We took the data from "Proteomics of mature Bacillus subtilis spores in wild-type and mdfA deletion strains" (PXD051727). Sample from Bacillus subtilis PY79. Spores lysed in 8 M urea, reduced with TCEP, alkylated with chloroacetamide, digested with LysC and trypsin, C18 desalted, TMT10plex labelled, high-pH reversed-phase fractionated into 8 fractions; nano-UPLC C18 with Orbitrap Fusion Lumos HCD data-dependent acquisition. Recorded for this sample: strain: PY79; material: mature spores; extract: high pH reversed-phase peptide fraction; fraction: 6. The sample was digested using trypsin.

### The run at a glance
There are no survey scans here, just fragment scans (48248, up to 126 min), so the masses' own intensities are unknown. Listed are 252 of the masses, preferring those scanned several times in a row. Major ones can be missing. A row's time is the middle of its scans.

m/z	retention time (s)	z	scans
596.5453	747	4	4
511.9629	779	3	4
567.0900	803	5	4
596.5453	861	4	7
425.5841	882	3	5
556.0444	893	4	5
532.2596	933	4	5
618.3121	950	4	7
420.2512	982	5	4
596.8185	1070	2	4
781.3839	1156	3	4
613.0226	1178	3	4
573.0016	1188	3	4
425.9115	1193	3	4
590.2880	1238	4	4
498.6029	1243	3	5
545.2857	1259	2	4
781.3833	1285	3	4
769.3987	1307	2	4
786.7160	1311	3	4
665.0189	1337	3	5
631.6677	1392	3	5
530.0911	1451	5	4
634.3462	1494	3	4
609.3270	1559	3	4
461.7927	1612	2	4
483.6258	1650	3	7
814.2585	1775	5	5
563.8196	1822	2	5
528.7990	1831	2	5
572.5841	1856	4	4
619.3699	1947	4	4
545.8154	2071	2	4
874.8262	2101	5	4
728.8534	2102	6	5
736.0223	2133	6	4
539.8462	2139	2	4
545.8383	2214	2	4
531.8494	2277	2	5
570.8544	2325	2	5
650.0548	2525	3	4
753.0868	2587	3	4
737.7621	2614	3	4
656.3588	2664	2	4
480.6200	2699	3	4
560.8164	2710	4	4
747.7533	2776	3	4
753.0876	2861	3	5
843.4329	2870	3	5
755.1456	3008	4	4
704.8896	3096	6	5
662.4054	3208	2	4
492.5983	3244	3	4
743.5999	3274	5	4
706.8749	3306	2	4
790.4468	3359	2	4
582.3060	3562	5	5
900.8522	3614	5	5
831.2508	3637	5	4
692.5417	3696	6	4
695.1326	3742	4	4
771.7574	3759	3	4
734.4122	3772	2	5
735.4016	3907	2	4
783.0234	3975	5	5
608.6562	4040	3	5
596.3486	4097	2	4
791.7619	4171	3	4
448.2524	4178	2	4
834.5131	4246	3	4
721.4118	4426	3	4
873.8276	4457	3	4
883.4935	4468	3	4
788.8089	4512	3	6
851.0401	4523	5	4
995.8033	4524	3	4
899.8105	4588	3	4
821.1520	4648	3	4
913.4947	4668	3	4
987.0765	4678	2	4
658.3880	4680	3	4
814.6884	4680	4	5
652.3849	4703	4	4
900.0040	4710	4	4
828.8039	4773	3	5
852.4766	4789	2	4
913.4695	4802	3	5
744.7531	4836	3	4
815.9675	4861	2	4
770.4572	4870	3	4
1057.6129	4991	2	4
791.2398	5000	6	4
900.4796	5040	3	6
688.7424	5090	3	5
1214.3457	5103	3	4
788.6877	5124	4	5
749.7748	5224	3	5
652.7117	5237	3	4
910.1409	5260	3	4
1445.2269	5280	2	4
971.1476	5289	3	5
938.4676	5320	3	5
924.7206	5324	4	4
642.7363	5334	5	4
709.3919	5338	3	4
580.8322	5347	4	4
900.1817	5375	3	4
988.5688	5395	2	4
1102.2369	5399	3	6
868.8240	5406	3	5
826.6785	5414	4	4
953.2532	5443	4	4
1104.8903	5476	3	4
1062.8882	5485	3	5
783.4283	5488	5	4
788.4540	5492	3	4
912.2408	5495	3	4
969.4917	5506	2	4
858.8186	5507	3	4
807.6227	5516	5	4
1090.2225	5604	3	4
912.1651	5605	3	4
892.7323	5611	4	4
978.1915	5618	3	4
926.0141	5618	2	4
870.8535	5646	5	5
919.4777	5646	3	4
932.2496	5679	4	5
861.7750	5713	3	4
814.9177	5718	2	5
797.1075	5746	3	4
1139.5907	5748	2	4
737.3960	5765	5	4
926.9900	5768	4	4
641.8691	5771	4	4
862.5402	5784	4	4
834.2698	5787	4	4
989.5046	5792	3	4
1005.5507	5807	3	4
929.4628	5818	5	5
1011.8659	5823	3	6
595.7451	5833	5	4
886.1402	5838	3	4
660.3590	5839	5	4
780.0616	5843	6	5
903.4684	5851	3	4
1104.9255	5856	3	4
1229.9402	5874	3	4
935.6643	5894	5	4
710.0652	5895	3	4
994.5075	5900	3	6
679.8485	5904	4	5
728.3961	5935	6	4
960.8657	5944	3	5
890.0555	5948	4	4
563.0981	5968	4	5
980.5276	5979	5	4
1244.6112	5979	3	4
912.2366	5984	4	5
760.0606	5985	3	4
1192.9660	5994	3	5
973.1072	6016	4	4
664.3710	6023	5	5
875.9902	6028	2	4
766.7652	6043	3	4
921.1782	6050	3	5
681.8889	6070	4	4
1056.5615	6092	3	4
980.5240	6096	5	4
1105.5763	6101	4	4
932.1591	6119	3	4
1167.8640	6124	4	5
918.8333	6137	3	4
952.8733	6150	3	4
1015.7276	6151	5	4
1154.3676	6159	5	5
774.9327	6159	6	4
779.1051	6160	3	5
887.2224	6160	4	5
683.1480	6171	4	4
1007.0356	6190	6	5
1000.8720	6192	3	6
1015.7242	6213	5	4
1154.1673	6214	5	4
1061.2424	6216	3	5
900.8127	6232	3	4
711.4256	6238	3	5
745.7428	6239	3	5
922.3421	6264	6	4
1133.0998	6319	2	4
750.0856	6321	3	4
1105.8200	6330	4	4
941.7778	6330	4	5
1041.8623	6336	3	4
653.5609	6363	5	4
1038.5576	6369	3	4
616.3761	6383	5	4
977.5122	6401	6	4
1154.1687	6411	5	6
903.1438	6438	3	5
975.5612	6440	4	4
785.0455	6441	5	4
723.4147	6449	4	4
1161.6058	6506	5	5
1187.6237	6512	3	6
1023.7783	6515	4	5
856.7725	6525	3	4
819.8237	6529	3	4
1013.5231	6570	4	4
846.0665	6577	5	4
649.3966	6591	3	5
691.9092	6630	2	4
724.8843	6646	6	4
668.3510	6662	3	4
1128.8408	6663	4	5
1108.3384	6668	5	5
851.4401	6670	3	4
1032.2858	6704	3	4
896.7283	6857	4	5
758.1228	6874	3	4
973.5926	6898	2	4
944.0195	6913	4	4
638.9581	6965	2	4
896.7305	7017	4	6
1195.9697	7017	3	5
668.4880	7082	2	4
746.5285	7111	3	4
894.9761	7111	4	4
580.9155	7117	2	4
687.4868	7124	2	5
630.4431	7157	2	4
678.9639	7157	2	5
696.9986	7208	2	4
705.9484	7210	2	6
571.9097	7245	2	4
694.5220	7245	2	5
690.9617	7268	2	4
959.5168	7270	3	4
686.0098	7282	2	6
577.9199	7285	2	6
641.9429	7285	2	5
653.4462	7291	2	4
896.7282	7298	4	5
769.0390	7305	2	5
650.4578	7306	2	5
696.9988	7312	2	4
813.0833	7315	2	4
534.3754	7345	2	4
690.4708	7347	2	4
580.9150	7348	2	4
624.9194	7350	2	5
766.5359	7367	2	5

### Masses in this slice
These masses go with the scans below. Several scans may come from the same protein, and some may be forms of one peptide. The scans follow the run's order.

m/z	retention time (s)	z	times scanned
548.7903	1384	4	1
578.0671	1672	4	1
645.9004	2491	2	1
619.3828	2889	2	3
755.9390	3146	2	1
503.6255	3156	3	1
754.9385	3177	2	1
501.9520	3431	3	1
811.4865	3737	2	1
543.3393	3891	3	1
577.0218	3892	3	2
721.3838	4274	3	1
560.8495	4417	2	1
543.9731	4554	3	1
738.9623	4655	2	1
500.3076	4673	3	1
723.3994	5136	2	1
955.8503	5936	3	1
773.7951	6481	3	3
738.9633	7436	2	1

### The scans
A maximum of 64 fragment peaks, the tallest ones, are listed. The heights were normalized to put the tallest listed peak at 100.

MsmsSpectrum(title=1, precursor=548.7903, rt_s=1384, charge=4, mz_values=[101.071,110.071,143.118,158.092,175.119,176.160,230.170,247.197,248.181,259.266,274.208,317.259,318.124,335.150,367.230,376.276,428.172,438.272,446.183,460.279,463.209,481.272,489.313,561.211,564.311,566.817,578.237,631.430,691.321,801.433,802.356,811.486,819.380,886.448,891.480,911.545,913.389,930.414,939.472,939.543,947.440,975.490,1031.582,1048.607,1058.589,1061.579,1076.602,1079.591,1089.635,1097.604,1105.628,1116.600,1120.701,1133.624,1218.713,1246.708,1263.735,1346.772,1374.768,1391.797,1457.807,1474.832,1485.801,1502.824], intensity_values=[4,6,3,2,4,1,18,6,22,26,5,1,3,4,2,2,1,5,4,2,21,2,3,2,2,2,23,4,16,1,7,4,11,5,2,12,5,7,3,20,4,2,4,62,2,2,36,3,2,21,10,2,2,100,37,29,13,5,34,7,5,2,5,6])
Identified fragments: none
Candidates: no peptide assigned

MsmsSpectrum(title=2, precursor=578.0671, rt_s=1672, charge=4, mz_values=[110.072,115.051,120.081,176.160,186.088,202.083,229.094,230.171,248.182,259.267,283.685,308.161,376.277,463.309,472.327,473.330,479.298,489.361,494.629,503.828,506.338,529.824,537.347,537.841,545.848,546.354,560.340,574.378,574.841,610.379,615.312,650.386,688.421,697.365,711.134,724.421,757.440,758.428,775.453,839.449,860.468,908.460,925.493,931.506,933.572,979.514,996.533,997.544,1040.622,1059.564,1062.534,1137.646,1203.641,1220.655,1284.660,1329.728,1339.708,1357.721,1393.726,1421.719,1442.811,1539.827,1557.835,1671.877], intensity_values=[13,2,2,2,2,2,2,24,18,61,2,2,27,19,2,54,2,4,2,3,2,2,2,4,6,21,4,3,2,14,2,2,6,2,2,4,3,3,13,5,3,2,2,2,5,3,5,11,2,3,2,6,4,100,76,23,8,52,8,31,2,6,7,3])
Identified fragments:
| m/z | ion |
|---|---|
| 376.277 | y1 |
| 473.330 | y2 |
| 574.378 | y3 |
| 688.421 | y4 |
| 775.453 | y5 |
| 615.312 | b3 |
| 308.161 | b3^2 |
| 1284.660 | b9 |
| 1421.719 | b10 |
| 757.440 | y5-H2O |
| 758.428 | y5-NH3 |
| 650.386 | b4-CH4SO |
| 1220.655 | b9-CH4SO |
| 1357.721 | b10-CH4SO |
| 1557.835 | b12-CH4SO |
| 1671.877 | b13-CH4SO |
| 1393.726 | a10 |
| 110.072 | immonium H |
| 230.171 | cleaved tag |
Candidates:
* [TMT6plex]-M[Oxidation]THVLRGEDHISNTPK[TMT6plex] (99%)
From: Glutamate--tRNA ligase (gltX, P22250)

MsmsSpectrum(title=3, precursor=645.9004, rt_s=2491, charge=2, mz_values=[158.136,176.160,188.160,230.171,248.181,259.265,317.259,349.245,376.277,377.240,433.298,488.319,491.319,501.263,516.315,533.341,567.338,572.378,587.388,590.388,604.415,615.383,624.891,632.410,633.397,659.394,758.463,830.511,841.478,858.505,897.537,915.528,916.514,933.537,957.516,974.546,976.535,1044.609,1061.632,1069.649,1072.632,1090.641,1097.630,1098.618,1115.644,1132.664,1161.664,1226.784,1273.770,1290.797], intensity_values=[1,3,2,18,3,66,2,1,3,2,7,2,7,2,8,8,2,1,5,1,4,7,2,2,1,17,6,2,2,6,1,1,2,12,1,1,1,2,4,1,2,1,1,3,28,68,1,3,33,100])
Identified fragments:
| m/z | ion |
|---|---|
| 376.277 | y1 |
| 433.298 | y2 |
| 659.394 | y4 |
| 758.463 | y5 |
| 377.240 | b1 |
| 533.341 | b2 |
| 632.410 | b3 |
| 858.505 | b5 |
| 915.528 | b6 |
| 897.537 | y6-NH3 |
| 516.315 | b2-NH3 |
| 615.383 | b3-NH3 |
| 841.478 | b5-NH3 |
| 349.245 | a1 |
| 604.415 | a3 |
| 830.511 | a5 |
| 1290.797 | parent |
| 230.171 | cleaved tag |
Candidates:
* [TMT6plex]-FRVPEGK[TMT6plex] (99%)
From: Glutamate--tRNA ligase (gltX, P22250)

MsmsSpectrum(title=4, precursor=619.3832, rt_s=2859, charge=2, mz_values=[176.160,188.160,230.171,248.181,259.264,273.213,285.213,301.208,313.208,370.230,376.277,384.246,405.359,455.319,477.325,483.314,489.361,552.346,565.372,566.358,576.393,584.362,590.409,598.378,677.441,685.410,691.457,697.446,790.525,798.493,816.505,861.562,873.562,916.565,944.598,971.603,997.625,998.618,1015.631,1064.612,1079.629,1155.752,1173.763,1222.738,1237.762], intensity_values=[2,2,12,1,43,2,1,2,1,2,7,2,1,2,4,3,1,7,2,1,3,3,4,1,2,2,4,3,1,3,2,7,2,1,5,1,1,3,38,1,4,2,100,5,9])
Identified fragments:
| m/z | ion |
|---|---|
| 376.277 | y1 |
| 477.325 | y2 |
| 590.409 | y3 |
| 691.457 | y4 |
| 861.562 | y6 |
| 370.230 | b2-CH4SO |
| 483.314 | b3-CH4SO |
| 584.362 | b4-CH4SO |
| 697.446 | b5-CH4SO |
| 798.493 | b6-CH4SO |
| 1237.762 | parent |
| 230.171 | cleaved tag |
Candidates:
* [TMT6plex]-M[Oxidation]GLTLTK[TMT6plex] (90%)
From: 8-amino-7-oxononanoate synthase 1 (kbl, O31777)

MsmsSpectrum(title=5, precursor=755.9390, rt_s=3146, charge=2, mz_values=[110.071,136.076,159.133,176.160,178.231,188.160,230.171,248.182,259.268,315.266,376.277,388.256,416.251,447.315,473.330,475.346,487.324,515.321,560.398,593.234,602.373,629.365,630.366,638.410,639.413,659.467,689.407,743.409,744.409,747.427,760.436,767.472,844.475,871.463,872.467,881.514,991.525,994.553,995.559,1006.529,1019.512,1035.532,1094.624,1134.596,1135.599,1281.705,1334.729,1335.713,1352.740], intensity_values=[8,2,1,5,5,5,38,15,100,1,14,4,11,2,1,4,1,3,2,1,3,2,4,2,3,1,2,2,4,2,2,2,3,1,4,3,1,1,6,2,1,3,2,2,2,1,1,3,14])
Identified fragments:
| m/z | ion |
|---|---|
| 376.277 | y1 |
| 475.346 | y2 |
| 638.410 | y3 |
| 994.553 | y6 |
| 416.251 | b1 |
| 515.321 | b2 |
| 629.365 | b3 |
| 743.409 | b4 |
| 871.463 | b5 |
| 388.256 | a1 |
| 487.324 | a2 |
| 136.076 | immonium Y |
| 230.171 | cleaved tag |
| 630.366 | b3 13C |
| 639.413 | y3 13C |
| 744.409 | b4 13C |
| 872.467 | b5 13C |
| 995.559 | y6 13C |
Candidates:
* [TMT6plex]-WVNNQYVK[TMT6plex] at M+2 (99%)
From: Glutamate--tRNA ligase (gltX, P22250)

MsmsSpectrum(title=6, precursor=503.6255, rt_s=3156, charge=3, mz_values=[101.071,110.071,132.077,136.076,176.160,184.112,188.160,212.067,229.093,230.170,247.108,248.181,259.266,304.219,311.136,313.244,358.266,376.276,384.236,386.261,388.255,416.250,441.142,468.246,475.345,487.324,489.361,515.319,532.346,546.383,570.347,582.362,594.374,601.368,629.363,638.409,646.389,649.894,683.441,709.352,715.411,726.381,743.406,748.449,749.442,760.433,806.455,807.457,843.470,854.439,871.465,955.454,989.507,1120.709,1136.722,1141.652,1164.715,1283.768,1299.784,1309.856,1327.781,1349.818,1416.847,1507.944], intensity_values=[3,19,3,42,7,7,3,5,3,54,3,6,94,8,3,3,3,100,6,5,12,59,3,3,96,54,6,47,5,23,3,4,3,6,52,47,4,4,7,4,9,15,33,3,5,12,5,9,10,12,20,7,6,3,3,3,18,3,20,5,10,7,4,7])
Identified fragments:
| m/z | ion |
|---|---|
| 376.276 | y1 |
| 475.345 | y2 |
| 638.409 | y3 |
| 416.250 | b1 |
| 515.319 | b2 |
| 629.363 | b3 |
| 743.406 | b4 |
| 871.465 | b5 |
| 358.266 | y1-H2O |
| 749.442 | y4-NH3 |
| 726.381 | b4-NH3 |
| 854.439 | b5-NH3 |
| 388.255 | a1 |
| 487.324 | a2 |
| 601.368 | a3 |
| 715.411 | a4 |
| 843.470 | a5 |
| 229.093 | int NN |
| 101.071 | immonium Q |
| 136.076 | immonium Y |
| 230.170 | cleaved tag |
Candidates:
* [TMT6plex]-WVNNQYVK[TMT6plex] (99%)
From: Glutamate--tRNA ligase (gltX, P22250)

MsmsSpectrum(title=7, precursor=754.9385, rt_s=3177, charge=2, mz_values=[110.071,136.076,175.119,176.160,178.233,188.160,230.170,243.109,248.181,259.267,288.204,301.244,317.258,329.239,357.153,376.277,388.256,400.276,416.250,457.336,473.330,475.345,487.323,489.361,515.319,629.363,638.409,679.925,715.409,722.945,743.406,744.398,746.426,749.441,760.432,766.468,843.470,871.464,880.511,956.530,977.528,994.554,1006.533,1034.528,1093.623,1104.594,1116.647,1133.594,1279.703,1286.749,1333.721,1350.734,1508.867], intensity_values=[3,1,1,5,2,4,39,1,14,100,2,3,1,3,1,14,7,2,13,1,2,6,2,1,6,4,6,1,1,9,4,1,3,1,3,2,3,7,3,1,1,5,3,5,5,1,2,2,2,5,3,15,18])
Same neutral mass as scan 6, at another charge and at about the same time. The peaks in common include scan 6's b1, b2, b3, b4, b5, y1, y2 and y3.
Identified fragments:
| m/z | ion |
|---|---|
| 376.277 | y1 |
| 475.345 | y2 |
| 638.409 | y3 |
| 766.468 | y4 |
| 880.511 | y5 |
| 994.554 | y6 |
| 1093.623 | y7 |
| 416.250 | b1 |
| 515.319 | b2 |
| 629.363 | b3 |
| 743.406 | b4 |
| 871.464 | b5 |
| 1034.528 | b6 |
| 1133.594 | b7 |
| 457.336 | y2-H2O |
| 749.441 | y4-NH3 |
| 977.528 | y6-NH3 |
| 388.256 | a1 |
| 487.323 | a2 |
| 715.409 | a4 |
| 843.470 | a5 |
| 1006.533 | a6 |
| 746.426 | parent-NH3^2 |
| 1508.867 | parent |
| 357.153 | int NNQ |
| 136.076 | immonium Y |
| 230.170 | cleaved tag |
Candidates:
* [TMT6plex]-WVNNQYVK[TMT6plex] (99%)
From: Glutamate--tRNA ligase (gltX, P22250)

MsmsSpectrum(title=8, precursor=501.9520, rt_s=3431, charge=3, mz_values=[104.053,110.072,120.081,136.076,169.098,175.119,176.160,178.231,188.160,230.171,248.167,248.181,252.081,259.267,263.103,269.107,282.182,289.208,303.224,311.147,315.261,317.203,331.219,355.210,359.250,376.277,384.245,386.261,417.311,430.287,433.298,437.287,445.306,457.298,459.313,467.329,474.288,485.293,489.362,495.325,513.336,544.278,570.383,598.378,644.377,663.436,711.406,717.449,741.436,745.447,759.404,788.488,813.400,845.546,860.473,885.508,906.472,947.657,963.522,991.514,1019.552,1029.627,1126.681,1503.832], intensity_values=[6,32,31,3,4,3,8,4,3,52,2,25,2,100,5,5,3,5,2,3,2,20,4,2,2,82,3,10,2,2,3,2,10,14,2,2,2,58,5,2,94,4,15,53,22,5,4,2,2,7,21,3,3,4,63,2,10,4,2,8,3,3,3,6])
Identified fragments:
| m/z | ion |
|---|---|
| 376.277 | y1 |
| 513.336 | y2 |
| 644.377 | y3 |
| 759.404 | y4 |
| 906.472 | y5 |
| 1019.552 | y6 |
| 317.203 | b1 |
| 485.293 | b3 |
| 598.378 | b4 |
| 745.447 | b5 |
| 860.473 | b6 |
| 991.514 | b7 |
| 359.250 | y1-NH3 |
| 495.325 | y2-H2O |
| 289.208 | a1 |
| 386.261 | a2 |
| 457.298 | a3 |
| 570.383 | a4 |
| 717.449 | a5 |
| 963.522 | a7 |
| 169.098 | int PA |
| 263.103 | int FD |
| 269.107 | int MH |
| 282.182 | int PAL |
| 544.278 | int PALFD |
| 104.053 | immonium M |
| 110.072 | immonium H |
| 120.081 | immonium F |
| 230.171 | cleaved tag |
Candidates:
* [TMT6plex]-SPALFDMHK[TMT6plex] (99%)
From: Glutamate--tRNA ligase (gltX, P22250)

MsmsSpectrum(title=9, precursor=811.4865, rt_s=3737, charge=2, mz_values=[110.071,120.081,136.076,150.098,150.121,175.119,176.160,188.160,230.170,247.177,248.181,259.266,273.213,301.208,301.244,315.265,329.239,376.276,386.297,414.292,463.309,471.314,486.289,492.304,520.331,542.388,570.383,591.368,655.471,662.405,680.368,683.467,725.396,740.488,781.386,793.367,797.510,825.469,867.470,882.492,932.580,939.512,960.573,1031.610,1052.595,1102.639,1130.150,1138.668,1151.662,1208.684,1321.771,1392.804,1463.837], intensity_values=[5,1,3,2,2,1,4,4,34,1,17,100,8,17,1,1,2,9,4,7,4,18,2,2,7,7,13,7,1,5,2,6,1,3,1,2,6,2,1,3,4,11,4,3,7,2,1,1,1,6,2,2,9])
Identified fragments:
| m/z | ion |
|---|---|
| 376.276 | y1 |
| 463.309 | y2 |
| 520.331 | y3 |
| 591.368 | y4 |
| 662.405 | y5 |
| 825.469 | y6 |
| 882.492 | y7 |
| 939.512 | y8 |
| 1052.595 | y9 |
| 1151.662 | y10 |
| 1208.684 | y11 |
| 1321.771 | y12 |
| 301.208 | b1 |
| 414.292 | b2 |
| 471.314 | b3 |
| 570.383 | b4 |
| 683.467 | b5 |
| 740.488 | b6 |
| 797.510 | b7 |
| 960.573 | b8 |
| 1031.610 | b9 |
| 1102.639 | b10 |
| 273.213 | a1 |
| 386.297 | a2 |
| 542.388 | a4 |
| 655.471 | a5 |
| 932.580 | a8 |
| 136.076 | immonium Y |
| 230.170 | cleaved tag |
Candidates:
* [TMT6plex]-AIGVLGGYAAGSK[TMT6plex] (99%)
From: 8-amino-7-oxononanoate synthase 1 (kbl, O31777)

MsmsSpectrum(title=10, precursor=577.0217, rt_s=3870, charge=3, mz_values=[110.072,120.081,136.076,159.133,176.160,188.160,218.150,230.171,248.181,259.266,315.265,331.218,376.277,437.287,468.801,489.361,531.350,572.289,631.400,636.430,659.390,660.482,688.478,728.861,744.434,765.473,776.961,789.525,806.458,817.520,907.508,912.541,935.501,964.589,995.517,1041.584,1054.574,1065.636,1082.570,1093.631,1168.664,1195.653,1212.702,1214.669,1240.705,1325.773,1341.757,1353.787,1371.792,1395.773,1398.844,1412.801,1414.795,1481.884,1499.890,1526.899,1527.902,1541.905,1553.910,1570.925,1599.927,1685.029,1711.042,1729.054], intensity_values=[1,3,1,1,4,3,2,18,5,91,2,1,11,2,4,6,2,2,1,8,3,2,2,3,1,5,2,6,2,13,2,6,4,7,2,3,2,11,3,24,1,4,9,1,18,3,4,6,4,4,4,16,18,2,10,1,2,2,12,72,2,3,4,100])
Identified fragments:
| m/z | ion |
|---|---|
| 376.277 | y1 |
| 489.361 | y2 |
| 636.430 | y3 |
| 765.473 | y4 |
| 912.541 | y5 |
| 1041.584 | y6 |
| 1398.844 | y7 |
| 331.218 | b1 |
| 688.478 | b2 |
| 817.520 | b3 |
| 964.589 | b4 |
| 1093.631 | b5 |
| 1240.705 | b6 |
| 1353.787 | b7 |
| 660.482 | a2 |
| 789.525 | a3 |
| 1065.636 | a5 |
| 1212.702 | a6 |
| 1729.054 | parent |
| 120.081 | immonium F |
| 230.171 | cleaved tag |
Candidates:
* [TMT6plex]-TK[TMT6plex]EFEFLK[TMT6plex] (99%)
From: 8-amino-7-oxononanoate synthase 1 (kbl, O31777)

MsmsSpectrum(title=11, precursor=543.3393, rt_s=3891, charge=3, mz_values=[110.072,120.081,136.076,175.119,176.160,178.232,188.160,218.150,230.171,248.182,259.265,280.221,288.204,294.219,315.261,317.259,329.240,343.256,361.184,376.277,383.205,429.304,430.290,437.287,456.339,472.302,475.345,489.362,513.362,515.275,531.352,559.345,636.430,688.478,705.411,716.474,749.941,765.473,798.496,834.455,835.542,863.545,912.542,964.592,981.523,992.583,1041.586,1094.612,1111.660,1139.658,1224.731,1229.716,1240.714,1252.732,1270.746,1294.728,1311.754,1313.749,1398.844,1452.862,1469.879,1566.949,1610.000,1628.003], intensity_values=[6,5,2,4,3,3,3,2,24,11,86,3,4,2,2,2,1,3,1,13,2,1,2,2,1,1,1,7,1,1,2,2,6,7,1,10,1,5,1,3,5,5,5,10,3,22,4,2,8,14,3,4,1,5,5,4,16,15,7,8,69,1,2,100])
Compared with scan 10, this peptide measures about 101.05 Da lighter. Shared peaks include that scan's y1, y2, y3, y4, y5 and y6. Shifted by that mass: scan 10's b3 to 716.474 (b2 here), b4 to 863.545 (b3 here), b5 to 992.583 (b4 here), b6 to 1139.658 (b5 here), b7 to 1252.732 (b6 here).
Identified fragments:
| m/z | ion |
|---|---|
| 376.277 | y1 |
| 489.362 | y2 |
| 636.430 | y3 |
| 765.473 | y4 |
| 912.542 | y5 |
| 1041.586 | y6 |
| 294.219 | b1^2 |
| 716.474 | b2 |
| 863.545 | b3 |
| 992.583 | b4 |
| 1139.658 | b5 |
| 1252.732 | b6 |
| 688.478 | a2 |
| 835.542 | a3 |
| 964.592 | a4 |
| 1111.660 | a5 |
| 1628.003 | parent |
| 120.081 | immonium F |
| 230.171 | cleaved tag |
Candidates:
* [TMT6plex]-K[TMT6plex]EFEFLK[TMT6plex] (99%)
From: 8-amino-7-oxononanoate synthase 1 (kbl, O31777)

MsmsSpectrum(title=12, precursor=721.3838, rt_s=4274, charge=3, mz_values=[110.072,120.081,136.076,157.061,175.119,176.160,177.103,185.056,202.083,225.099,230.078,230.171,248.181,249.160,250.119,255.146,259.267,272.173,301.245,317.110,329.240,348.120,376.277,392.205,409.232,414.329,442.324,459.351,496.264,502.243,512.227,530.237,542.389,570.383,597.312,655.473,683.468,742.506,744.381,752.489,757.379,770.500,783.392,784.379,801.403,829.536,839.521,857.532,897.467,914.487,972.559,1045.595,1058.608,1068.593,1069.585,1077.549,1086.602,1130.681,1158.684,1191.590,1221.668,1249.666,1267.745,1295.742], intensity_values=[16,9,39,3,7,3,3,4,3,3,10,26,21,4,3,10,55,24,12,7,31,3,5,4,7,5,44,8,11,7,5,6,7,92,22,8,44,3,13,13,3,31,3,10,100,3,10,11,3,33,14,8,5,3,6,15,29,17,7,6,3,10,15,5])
Identified fragments:
| m/z | ion |
|---|---|
| 175.119 | y1 |
| 272.173 | y2 |
| 409.232 | y3 |
| 496.264 | y4 |
| 597.312 | y5 |
| 744.381 | y6 |
| 801.403 | y7 |
| 914.487 | y8 |
| 1077.549 | y9 |
| 1191.590 | y10 |
| 329.240 | b1 |
| 442.324 | b2 |
| 570.383 | b3 |
| 683.468 | b4 |
| 770.500 | b5 |
| 857.532 | b6 |
| 255.146 | y2-NH3 |
| 392.205 | y3-NH3 |
| 783.392 | y7-H2O |
| 784.379 | y7-NH3 |
| 897.467 | y8-NH3 |
| 752.489 | b5-H2O |
| 839.521 | b6-H2O |
| 1068.593 | b8-NH3 |
| 301.245 | a1 |
| 414.329 | a2 |
| 542.389 | a3 |
| 655.473 | a4 |
| 742.506 | a5 |
| 829.536 | a6 |
| 202.083 | int SN |
| 225.099 | int SH |
| 110.072 | immonium H |
| 120.081 | immonium F |
| 136.076 | immonium Y |
| 230.171 | cleaved tag |
Candidates:
* [TMT6plex]-VIQLSSNNYLGFTSHPR (90%)
From: 8-amino-7-oxononanoate synthase 1 (kbl, O31777)

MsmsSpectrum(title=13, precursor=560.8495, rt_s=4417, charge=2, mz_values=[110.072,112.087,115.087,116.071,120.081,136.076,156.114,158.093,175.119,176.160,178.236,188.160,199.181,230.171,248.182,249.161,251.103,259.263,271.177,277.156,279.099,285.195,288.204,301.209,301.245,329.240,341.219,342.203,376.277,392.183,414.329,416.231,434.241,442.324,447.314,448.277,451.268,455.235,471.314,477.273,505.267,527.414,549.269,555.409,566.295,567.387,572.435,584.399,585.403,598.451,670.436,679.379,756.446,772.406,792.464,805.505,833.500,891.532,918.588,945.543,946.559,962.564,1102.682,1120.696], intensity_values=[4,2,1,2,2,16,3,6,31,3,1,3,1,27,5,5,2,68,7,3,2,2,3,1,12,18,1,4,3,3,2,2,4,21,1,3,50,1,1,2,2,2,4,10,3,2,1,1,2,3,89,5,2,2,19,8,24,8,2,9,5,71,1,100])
Identified fragments:
| m/z | ion |
|---|---|
| 175.119 | y1 |
| 288.204 | y2 |
| 451.268 | y3 |
| 566.295 | y4 |
| 679.379 | y5 |
| 792.464 | y6 |
| 329.240 | b1 |
| 442.324 | b2 |
| 555.409 | b3 |
| 670.436 | b4 |
| 833.500 | b5 |
| 158.093 | y1-NH3 |
| 271.177 | y2-NH3 |
| 434.241 | y3-NH3 |
| 549.269 | y4-NH3 |
| 301.245 | a1 |
| 414.329 | a2 |
| 527.414 | a3 |
| 805.505 | a5 |
| 1120.696 | parent |
| 249.161 | int YL-CO |
| 251.103 | int DY-CO |
| 277.156 | int YL |
| 279.099 | int DY |
| 342.203 | int LID |
| 392.183 | int IDY |
| 505.267 | int LIDY |
| 112.087 | immonium R-NH3 |
| 136.076 | immonium Y |
| 230.171 | cleaved tag |
Candidates:
* [TMT6plex]-VLIDYLR (99%)
From: 8-amino-7-oxononanoate synthase 1 (kbl, O31777)

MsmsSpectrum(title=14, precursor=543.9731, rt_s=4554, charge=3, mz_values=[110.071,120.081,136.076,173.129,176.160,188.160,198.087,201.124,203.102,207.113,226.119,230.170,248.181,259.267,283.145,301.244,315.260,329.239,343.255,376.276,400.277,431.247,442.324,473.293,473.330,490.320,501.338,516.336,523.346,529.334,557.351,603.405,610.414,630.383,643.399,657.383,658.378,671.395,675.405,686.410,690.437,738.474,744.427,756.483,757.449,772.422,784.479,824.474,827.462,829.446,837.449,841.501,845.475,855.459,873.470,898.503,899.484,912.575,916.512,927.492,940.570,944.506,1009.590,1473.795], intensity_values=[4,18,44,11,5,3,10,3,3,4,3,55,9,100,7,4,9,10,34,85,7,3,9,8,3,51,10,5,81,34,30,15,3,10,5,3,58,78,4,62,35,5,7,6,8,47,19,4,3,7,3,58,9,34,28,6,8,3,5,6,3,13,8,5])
Identified fragments:
| m/z | ion |
|---|---|
| 376.276 | y1 |
| 523.346 | y2 |
| 686.410 | y3 |
| 757.449 | y4 |
| 343.255 | b1 |
| 529.334 | b2 |
| 658.378 | b3 |
| 772.422 | b4 |
| 873.470 | b5 |
| 944.506 | b6 |
| 855.459 | b5-H2O |
| 315.260 | a1 |
| 501.338 | a2 |
| 630.383 | a3 |
| 744.427 | a4 |
| 845.475 | a5 |
| 916.512 | a6 |
| 120.081 | immonium F |
| 136.076 | immonium Y |
| 230.170 | cleaved tag |
Candidates:
* [TMT6plex]-LWENTAYFK[TMT6plex] (99%)
From: 8-amino-7-oxononanoate synthase 1 (kbl, O31777)

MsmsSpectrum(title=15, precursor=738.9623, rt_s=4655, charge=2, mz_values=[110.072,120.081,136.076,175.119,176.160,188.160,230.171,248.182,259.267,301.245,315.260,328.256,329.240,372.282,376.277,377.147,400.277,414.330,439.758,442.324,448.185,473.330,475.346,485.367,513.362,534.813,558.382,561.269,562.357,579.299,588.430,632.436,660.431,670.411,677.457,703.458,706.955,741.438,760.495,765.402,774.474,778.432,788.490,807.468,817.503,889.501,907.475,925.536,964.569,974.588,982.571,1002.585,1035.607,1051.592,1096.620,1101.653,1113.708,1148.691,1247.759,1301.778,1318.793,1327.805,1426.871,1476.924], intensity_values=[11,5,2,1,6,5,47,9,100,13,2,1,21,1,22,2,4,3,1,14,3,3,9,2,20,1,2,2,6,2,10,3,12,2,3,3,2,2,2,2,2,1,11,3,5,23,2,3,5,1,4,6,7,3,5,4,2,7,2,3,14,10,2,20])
Identified fragments:
| m/z | ion |
|---|---|
| 376.277 | y1 |
| 475.346 | y2 |
| 588.430 | y3 |
| 703.458 | y4 |
| 817.503 | y5 |
| 964.569 | y6 |
| 1035.607 | y7 |
| 1148.691 | y8 |
| 329.240 | b1 |
| 442.324 | b2 |
| 513.362 | b3 |
| 660.431 | b4 |
| 774.474 | b5 |
| 889.501 | b6 |
| 1002.585 | b7 |
| 1101.653 | b8 |
| 301.245 | a1 |
| 414.330 | a2 |
| 485.367 | a3 |
| 632.436 | a4 |
| 974.588 | a7 |
| 1476.924 | parent |
| 377.147 | int FND |
| 448.185 | int AFND |
| 120.081 | immonium F |
| 230.171 | cleaved tag |
Candidates:
* [TMT6plex]-VIAFNDIVK[TMT6plex] (99%)
From: Glutamate--tRNA ligase (gltX, P22250)

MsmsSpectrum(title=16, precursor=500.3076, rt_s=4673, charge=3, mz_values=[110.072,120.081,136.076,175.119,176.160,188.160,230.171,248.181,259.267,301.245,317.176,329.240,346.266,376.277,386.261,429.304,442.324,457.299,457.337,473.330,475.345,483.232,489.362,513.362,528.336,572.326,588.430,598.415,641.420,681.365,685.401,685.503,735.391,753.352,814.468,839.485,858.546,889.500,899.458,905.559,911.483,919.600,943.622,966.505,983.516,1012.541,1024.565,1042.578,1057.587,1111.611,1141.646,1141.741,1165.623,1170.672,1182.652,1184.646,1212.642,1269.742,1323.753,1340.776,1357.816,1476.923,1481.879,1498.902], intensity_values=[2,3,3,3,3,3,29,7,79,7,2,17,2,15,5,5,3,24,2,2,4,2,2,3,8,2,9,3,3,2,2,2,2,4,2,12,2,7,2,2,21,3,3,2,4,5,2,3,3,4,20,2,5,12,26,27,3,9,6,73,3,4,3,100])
Against scan 15, the neutral mass is about 21.99 Da heavier. The peaks in common include that scan's b1, b2, b3, y1, y2 and y3. Shifted by that mass: that scan's b6 to 911.483, b7 to 1024.565, y5 to 839.485, y7 to 1057.587, y8 to 1170.672.
Identified fragments:
| m/z | ion |
|---|---|
| 376.277 | y1 |
| 475.345 | y2 |
| 588.430 | y3 |
| 839.485 | y5 |
| 1057.587 | y7 |
| 1170.672 | y8 |
| 329.240 | b1 |
| 442.324 | b2 |
| 513.362 | b3 |
| 911.483 | b6 |
| 1024.565 | b7 |
| 457.337 | y2-H2O |
| 301.245 | a1 |
| 1498.902 | parent |
| 120.081 | immonium F |
| 230.171 | cleaved tag |
Candidates:
* [TMT6plex]-VIAFNDIVK[TMT6plex] and a sodium ion in place of a proton (+21.982 Da), position not fixed by the fragments (90%)
From: Glutamate--tRNA ligase (gltX, P22250)

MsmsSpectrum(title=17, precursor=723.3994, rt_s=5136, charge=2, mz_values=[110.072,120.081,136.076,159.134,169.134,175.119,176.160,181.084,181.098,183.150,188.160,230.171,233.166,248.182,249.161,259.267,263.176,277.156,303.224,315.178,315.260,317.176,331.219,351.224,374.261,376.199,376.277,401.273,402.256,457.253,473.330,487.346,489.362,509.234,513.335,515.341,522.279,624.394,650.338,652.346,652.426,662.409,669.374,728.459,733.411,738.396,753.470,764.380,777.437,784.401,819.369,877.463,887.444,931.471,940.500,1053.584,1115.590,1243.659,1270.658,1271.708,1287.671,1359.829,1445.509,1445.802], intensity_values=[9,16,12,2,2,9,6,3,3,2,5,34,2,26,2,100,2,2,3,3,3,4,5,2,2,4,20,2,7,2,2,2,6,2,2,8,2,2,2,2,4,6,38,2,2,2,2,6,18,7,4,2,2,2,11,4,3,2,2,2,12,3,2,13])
Identified fragments:
| m/z | ion |
|---|---|
| 175.119 | y1 |
| 669.374 | y5 |
| 784.401 | y6 |
| 931.471 | y7 |
| 1115.590 | y9 |
| 331.219 | b1 |
| 402.256 | b2 |
| 515.341 | b3 |
| 662.409 | b4 |
| 777.437 | b5 |
| 940.500 | b6 |
| 1053.584 | b7 |
| 376.199 | y3-NH3 |
| 652.346 | y5-NH3 |
| 303.224 | a1 |
| 374.261 | a2 |
| 487.346 | a3 |
| 1445.802 | parent |
| 120.081 | immonium F |
| 136.076 | immonium Y |
| 230.171 | cleaved tag |
Candidates:
* [TMT6plex]-TALFN[Deamidated]YLFAR (99%)
From: Glutamate--tRNA ligase (gltX, P22250)

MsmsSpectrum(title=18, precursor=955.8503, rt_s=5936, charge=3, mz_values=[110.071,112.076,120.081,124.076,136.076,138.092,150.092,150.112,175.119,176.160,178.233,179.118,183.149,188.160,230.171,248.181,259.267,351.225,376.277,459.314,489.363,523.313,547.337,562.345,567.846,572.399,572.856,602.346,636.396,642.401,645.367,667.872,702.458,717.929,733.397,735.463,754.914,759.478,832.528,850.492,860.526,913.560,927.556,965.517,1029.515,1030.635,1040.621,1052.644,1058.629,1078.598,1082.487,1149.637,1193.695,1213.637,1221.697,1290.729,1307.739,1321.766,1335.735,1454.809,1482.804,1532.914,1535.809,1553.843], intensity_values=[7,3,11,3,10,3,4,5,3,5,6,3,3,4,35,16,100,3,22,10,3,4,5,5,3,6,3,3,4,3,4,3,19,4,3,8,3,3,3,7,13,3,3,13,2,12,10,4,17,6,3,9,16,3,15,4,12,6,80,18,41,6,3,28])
Identified fragments:
| m/z | ion |
|---|---|
| 376.277 | y1 |
| 523.313 | y2 |
| 636.396 | y3 |
| 1029.515 | y6 |
| 1213.637 | y8 |
| 702.458 | b2 |
| 759.478 | b3 |
| 860.526 | b4 |
| 1058.629 | b6 |
| 1221.697 | b7 |
| 1335.735 | b8 |
| 1482.804 | b9 |
| 1553.843 | b10 |
| 459.314 | y2-CH4SO |
| 572.399 | y3-CH4SO |
| 735.463 | y4-CH4SO |
| 850.492 | y5-CH4SO |
| 965.517 | y6-CH4SO |
| 1078.598 | y7-CH4SO |
| 1149.637 | y8-CH4SO |
| 1040.621 | b6-H2O |
| 602.346 | b7-H2O^2 |
| 733.397 | b9-NH3^2 |
| 832.528 | a4 |
| 1030.635 | a6 |
| 1193.695 | a7 |
| 1307.739 | a8 |
| 1454.809 | a9 |
| 120.081 | immonium F |
| 136.076 | immonium Y |
| 230.171 | cleaved tag |
Candidates:
* [TMT6plex]-K[TMT6plex]DGTPTYNFAVAIDDYLM[Oxidation]K[TMT6plex] (99%)
From: Glutamate--tRNA ligase (gltX, P22250)

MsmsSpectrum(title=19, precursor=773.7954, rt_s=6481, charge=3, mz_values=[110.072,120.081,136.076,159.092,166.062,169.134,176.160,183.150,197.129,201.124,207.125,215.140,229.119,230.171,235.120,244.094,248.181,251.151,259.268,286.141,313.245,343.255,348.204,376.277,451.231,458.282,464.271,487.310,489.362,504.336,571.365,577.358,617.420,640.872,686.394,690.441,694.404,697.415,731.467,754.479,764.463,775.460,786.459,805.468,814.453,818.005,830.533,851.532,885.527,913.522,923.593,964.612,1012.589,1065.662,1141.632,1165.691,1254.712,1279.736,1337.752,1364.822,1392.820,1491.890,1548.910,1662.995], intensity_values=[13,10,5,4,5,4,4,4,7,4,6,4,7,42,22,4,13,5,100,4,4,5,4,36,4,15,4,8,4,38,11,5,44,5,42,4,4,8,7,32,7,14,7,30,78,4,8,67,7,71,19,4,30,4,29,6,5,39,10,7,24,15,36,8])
Identified fragments:
| m/z | ion |
|---|---|
| 376.277 | y1 |
| 504.336 | y2 |
| 617.420 | y3 |
| 754.479 | y4 |
| 851.532 | y5 |
| 964.612 | y6 |
| 1065.662 | y7 |
| 343.255 | b1 |
| 458.282 | b2 |
| 571.365 | b3 |
| 686.394 | b4 |
| 814.453 | b5 |
| 913.522 | b6 |
| 1012.589 | b7 |
| 1141.632 | b8 |
| 1254.712 | b9 |
| 487.310 | y2-NH3 |
| 1337.752 | b10-H2O |
| 786.459 | a5 |
| 885.527 | a6 |
| 197.129 | int LT-H2O |
| 201.124 | int DL-CO |
| 207.125 | int PH-CO |
| 215.140 | int LT |
| 229.119 | int DL |
| 235.120 | int PH |
| 244.094 | int DQ |
| 251.151 | int HL |
| 348.204 | int LPH |
| 110.072 | immonium H |
| 230.171 | cleaved tag |
Candidates:
* [TMT6plex]-LDLDQVVELTLPHLQK[TMT6plex] (99%)
From: Glutamate--tRNA ligase (gltX, P22250)

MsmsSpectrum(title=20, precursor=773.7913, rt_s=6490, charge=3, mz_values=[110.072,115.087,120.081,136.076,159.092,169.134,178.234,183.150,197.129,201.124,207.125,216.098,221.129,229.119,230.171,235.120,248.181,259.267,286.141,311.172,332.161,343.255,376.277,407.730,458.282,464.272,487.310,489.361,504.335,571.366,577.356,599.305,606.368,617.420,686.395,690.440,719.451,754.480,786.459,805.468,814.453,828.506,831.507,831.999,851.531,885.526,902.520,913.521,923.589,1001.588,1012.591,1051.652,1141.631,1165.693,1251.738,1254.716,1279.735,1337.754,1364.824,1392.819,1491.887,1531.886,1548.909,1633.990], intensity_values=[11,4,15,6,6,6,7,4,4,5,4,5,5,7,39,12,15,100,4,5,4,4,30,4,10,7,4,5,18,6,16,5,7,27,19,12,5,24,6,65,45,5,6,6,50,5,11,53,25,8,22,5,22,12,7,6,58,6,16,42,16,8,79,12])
Same precursor as scan 19 and at about the same time. Shared peaks include scan 19's b7, b8, b9, y1, y2, y3, y4 and y5.
Identified fragments:
| m/z | ion |
|---|---|
| 376.277 | y1 |
| 504.335 | y2 |
| 617.420 | y3 |
| 754.480 | y4 |
| 851.531 | y5 |
| 1633.990 | y12 |
| 343.255 | b1 |
| 458.282 | b2 |
| 571.366 | b3 |
| 686.395 | b4 |
| 814.453 | b5 |
| 913.521 | b6 |
| 1012.591 | b7 |
| 1141.631 | b8 |
| 1254.716 | b9 |
| 487.310 | y2-NH3 |
| 1337.754 | b10-H2O |
| 786.459 | a5 |
| 885.526 | a6 |
| 110.072 | immonium H |
| 230.171 | cleaved tag |
Candidates:
* [TMT6plex]-LDLDQVVELTLPHLQK[TMT6plex] (99%)
From: Glutamate--tRNA ligase (gltX, P22250)

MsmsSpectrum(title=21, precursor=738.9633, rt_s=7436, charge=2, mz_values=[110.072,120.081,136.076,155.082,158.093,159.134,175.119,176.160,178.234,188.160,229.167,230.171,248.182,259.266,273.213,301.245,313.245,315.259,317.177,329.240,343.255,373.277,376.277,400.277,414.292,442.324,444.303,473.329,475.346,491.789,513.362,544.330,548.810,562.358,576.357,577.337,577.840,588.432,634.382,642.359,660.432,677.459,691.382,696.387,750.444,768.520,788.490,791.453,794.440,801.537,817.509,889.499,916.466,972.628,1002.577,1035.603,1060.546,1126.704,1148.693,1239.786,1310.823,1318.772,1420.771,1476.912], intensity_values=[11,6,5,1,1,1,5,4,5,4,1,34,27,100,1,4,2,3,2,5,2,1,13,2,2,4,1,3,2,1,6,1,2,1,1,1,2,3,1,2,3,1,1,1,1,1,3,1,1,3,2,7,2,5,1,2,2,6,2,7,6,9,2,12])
The same precursor as scan 15, but 46 min later. Shared peaks include scan 15's b6, b7, y1, y2, y3, y5, y7 and y8.
Identified fragments:
| m/z | ion |
|---|---|
| 376.277 | y1 |
| 475.346 | y2 |
| 588.432 | y3 |
| 817.509 | y5 |
| 1035.603 | y7 |
| 1148.693 | y8 |
| 329.240 | b1 |
| 442.324 | b2 |
| 513.362 | b3 |
| 660.432 | b4 |
| 889.499 | b6 |
| 1002.577 | b7 |
| 301.245 | a1 |
| 120.081 | immonium F |
| 230.171 | cleaved tag |
Candidates:
* [TMT6plex]-VIAFNDIVK[TMT6plex] (99%)
From: Glutamate--tRNA ligase (gltX, P22250)

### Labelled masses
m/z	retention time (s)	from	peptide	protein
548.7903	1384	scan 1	unlabelled	-
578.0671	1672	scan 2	[TMT6plex]-M[Oxidation]THVLRGEDHISNTPK[TMT6plex]	gltX
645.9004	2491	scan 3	[TMT6plex]-FRVPEGK[TMT6plex]	gltX
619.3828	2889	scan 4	[TMT6plex]-M[Oxidation]GLTLTK[TMT6plex]	kbl
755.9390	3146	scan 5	[TMT6plex]-WVNNQYVK[TMT6plex] at M+2	gltX
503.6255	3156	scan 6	[TMT6plex]-WVNNQYVK[TMT6plex]	gltX
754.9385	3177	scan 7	[TMT6plex]-WVNNQYVK[TMT6plex]	gltX
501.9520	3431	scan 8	[TMT6plex]-SPALFDMHK[TMT6plex]	gltX
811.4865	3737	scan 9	[TMT6plex]-AIGVLGGYAAGSK[TMT6plex]	kbl
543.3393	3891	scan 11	[TMT6plex]-K[TMT6plex]EFEFLK[TMT6plex]	kbl
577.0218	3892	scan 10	[TMT6plex]-TK[TMT6plex]EFEFLK[TMT6plex]	kbl
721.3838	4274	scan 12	[TMT6plex]-VIQLSSNNYLGFTSHPR	kbl
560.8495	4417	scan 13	[TMT6plex]-VLIDYLR	kbl
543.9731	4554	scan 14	[TMT6plex]-LWENTAYFK[TMT6plex]	kbl
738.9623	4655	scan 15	[TMT6plex]-VIAFNDIVK[TMT6plex]	gltX
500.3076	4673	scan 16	[TMT6plex]-VIAFNDIVK[TMT6plex] + a sodium ion in place of a proton (+21.982 Da) (site open)	gltX
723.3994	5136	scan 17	[TMT6plex]-TALFN[Deamidated]YLFAR	gltX
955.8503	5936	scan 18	[TMT6plex]-K[TMT6plex]DGTPTYNFAVAIDDYLM[Oxidation]K[TMT6plex]	gltX
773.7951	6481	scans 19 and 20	[TMT6plex]-LDLDQVVELTLPHLQK[TMT6plex]	gltX
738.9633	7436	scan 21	[TMT6plex]-VIAFNDIVK[TMT6plex]	gltX

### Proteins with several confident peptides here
- Scans 2, 3, 5, 6, 7, 8, 15, 16, 17, 18, 19, 20 and 21: 8 peptides of Glutamate--tRNA ligase (gltX, P22250). These scans cover residues 24-33, 157-172, 190-224, 312-320, 323-330 and 332-347 of its 483 residues.
- Scans 4, 9, 10, 11, 12, 13 and 14: 7 peptides of 8-amino-7-oxononanoate synthase 1 (kbl, O31777). These scans cover residues 2-9, 42-58, 241-260, 297-305 and 311-317 of its 392 residues.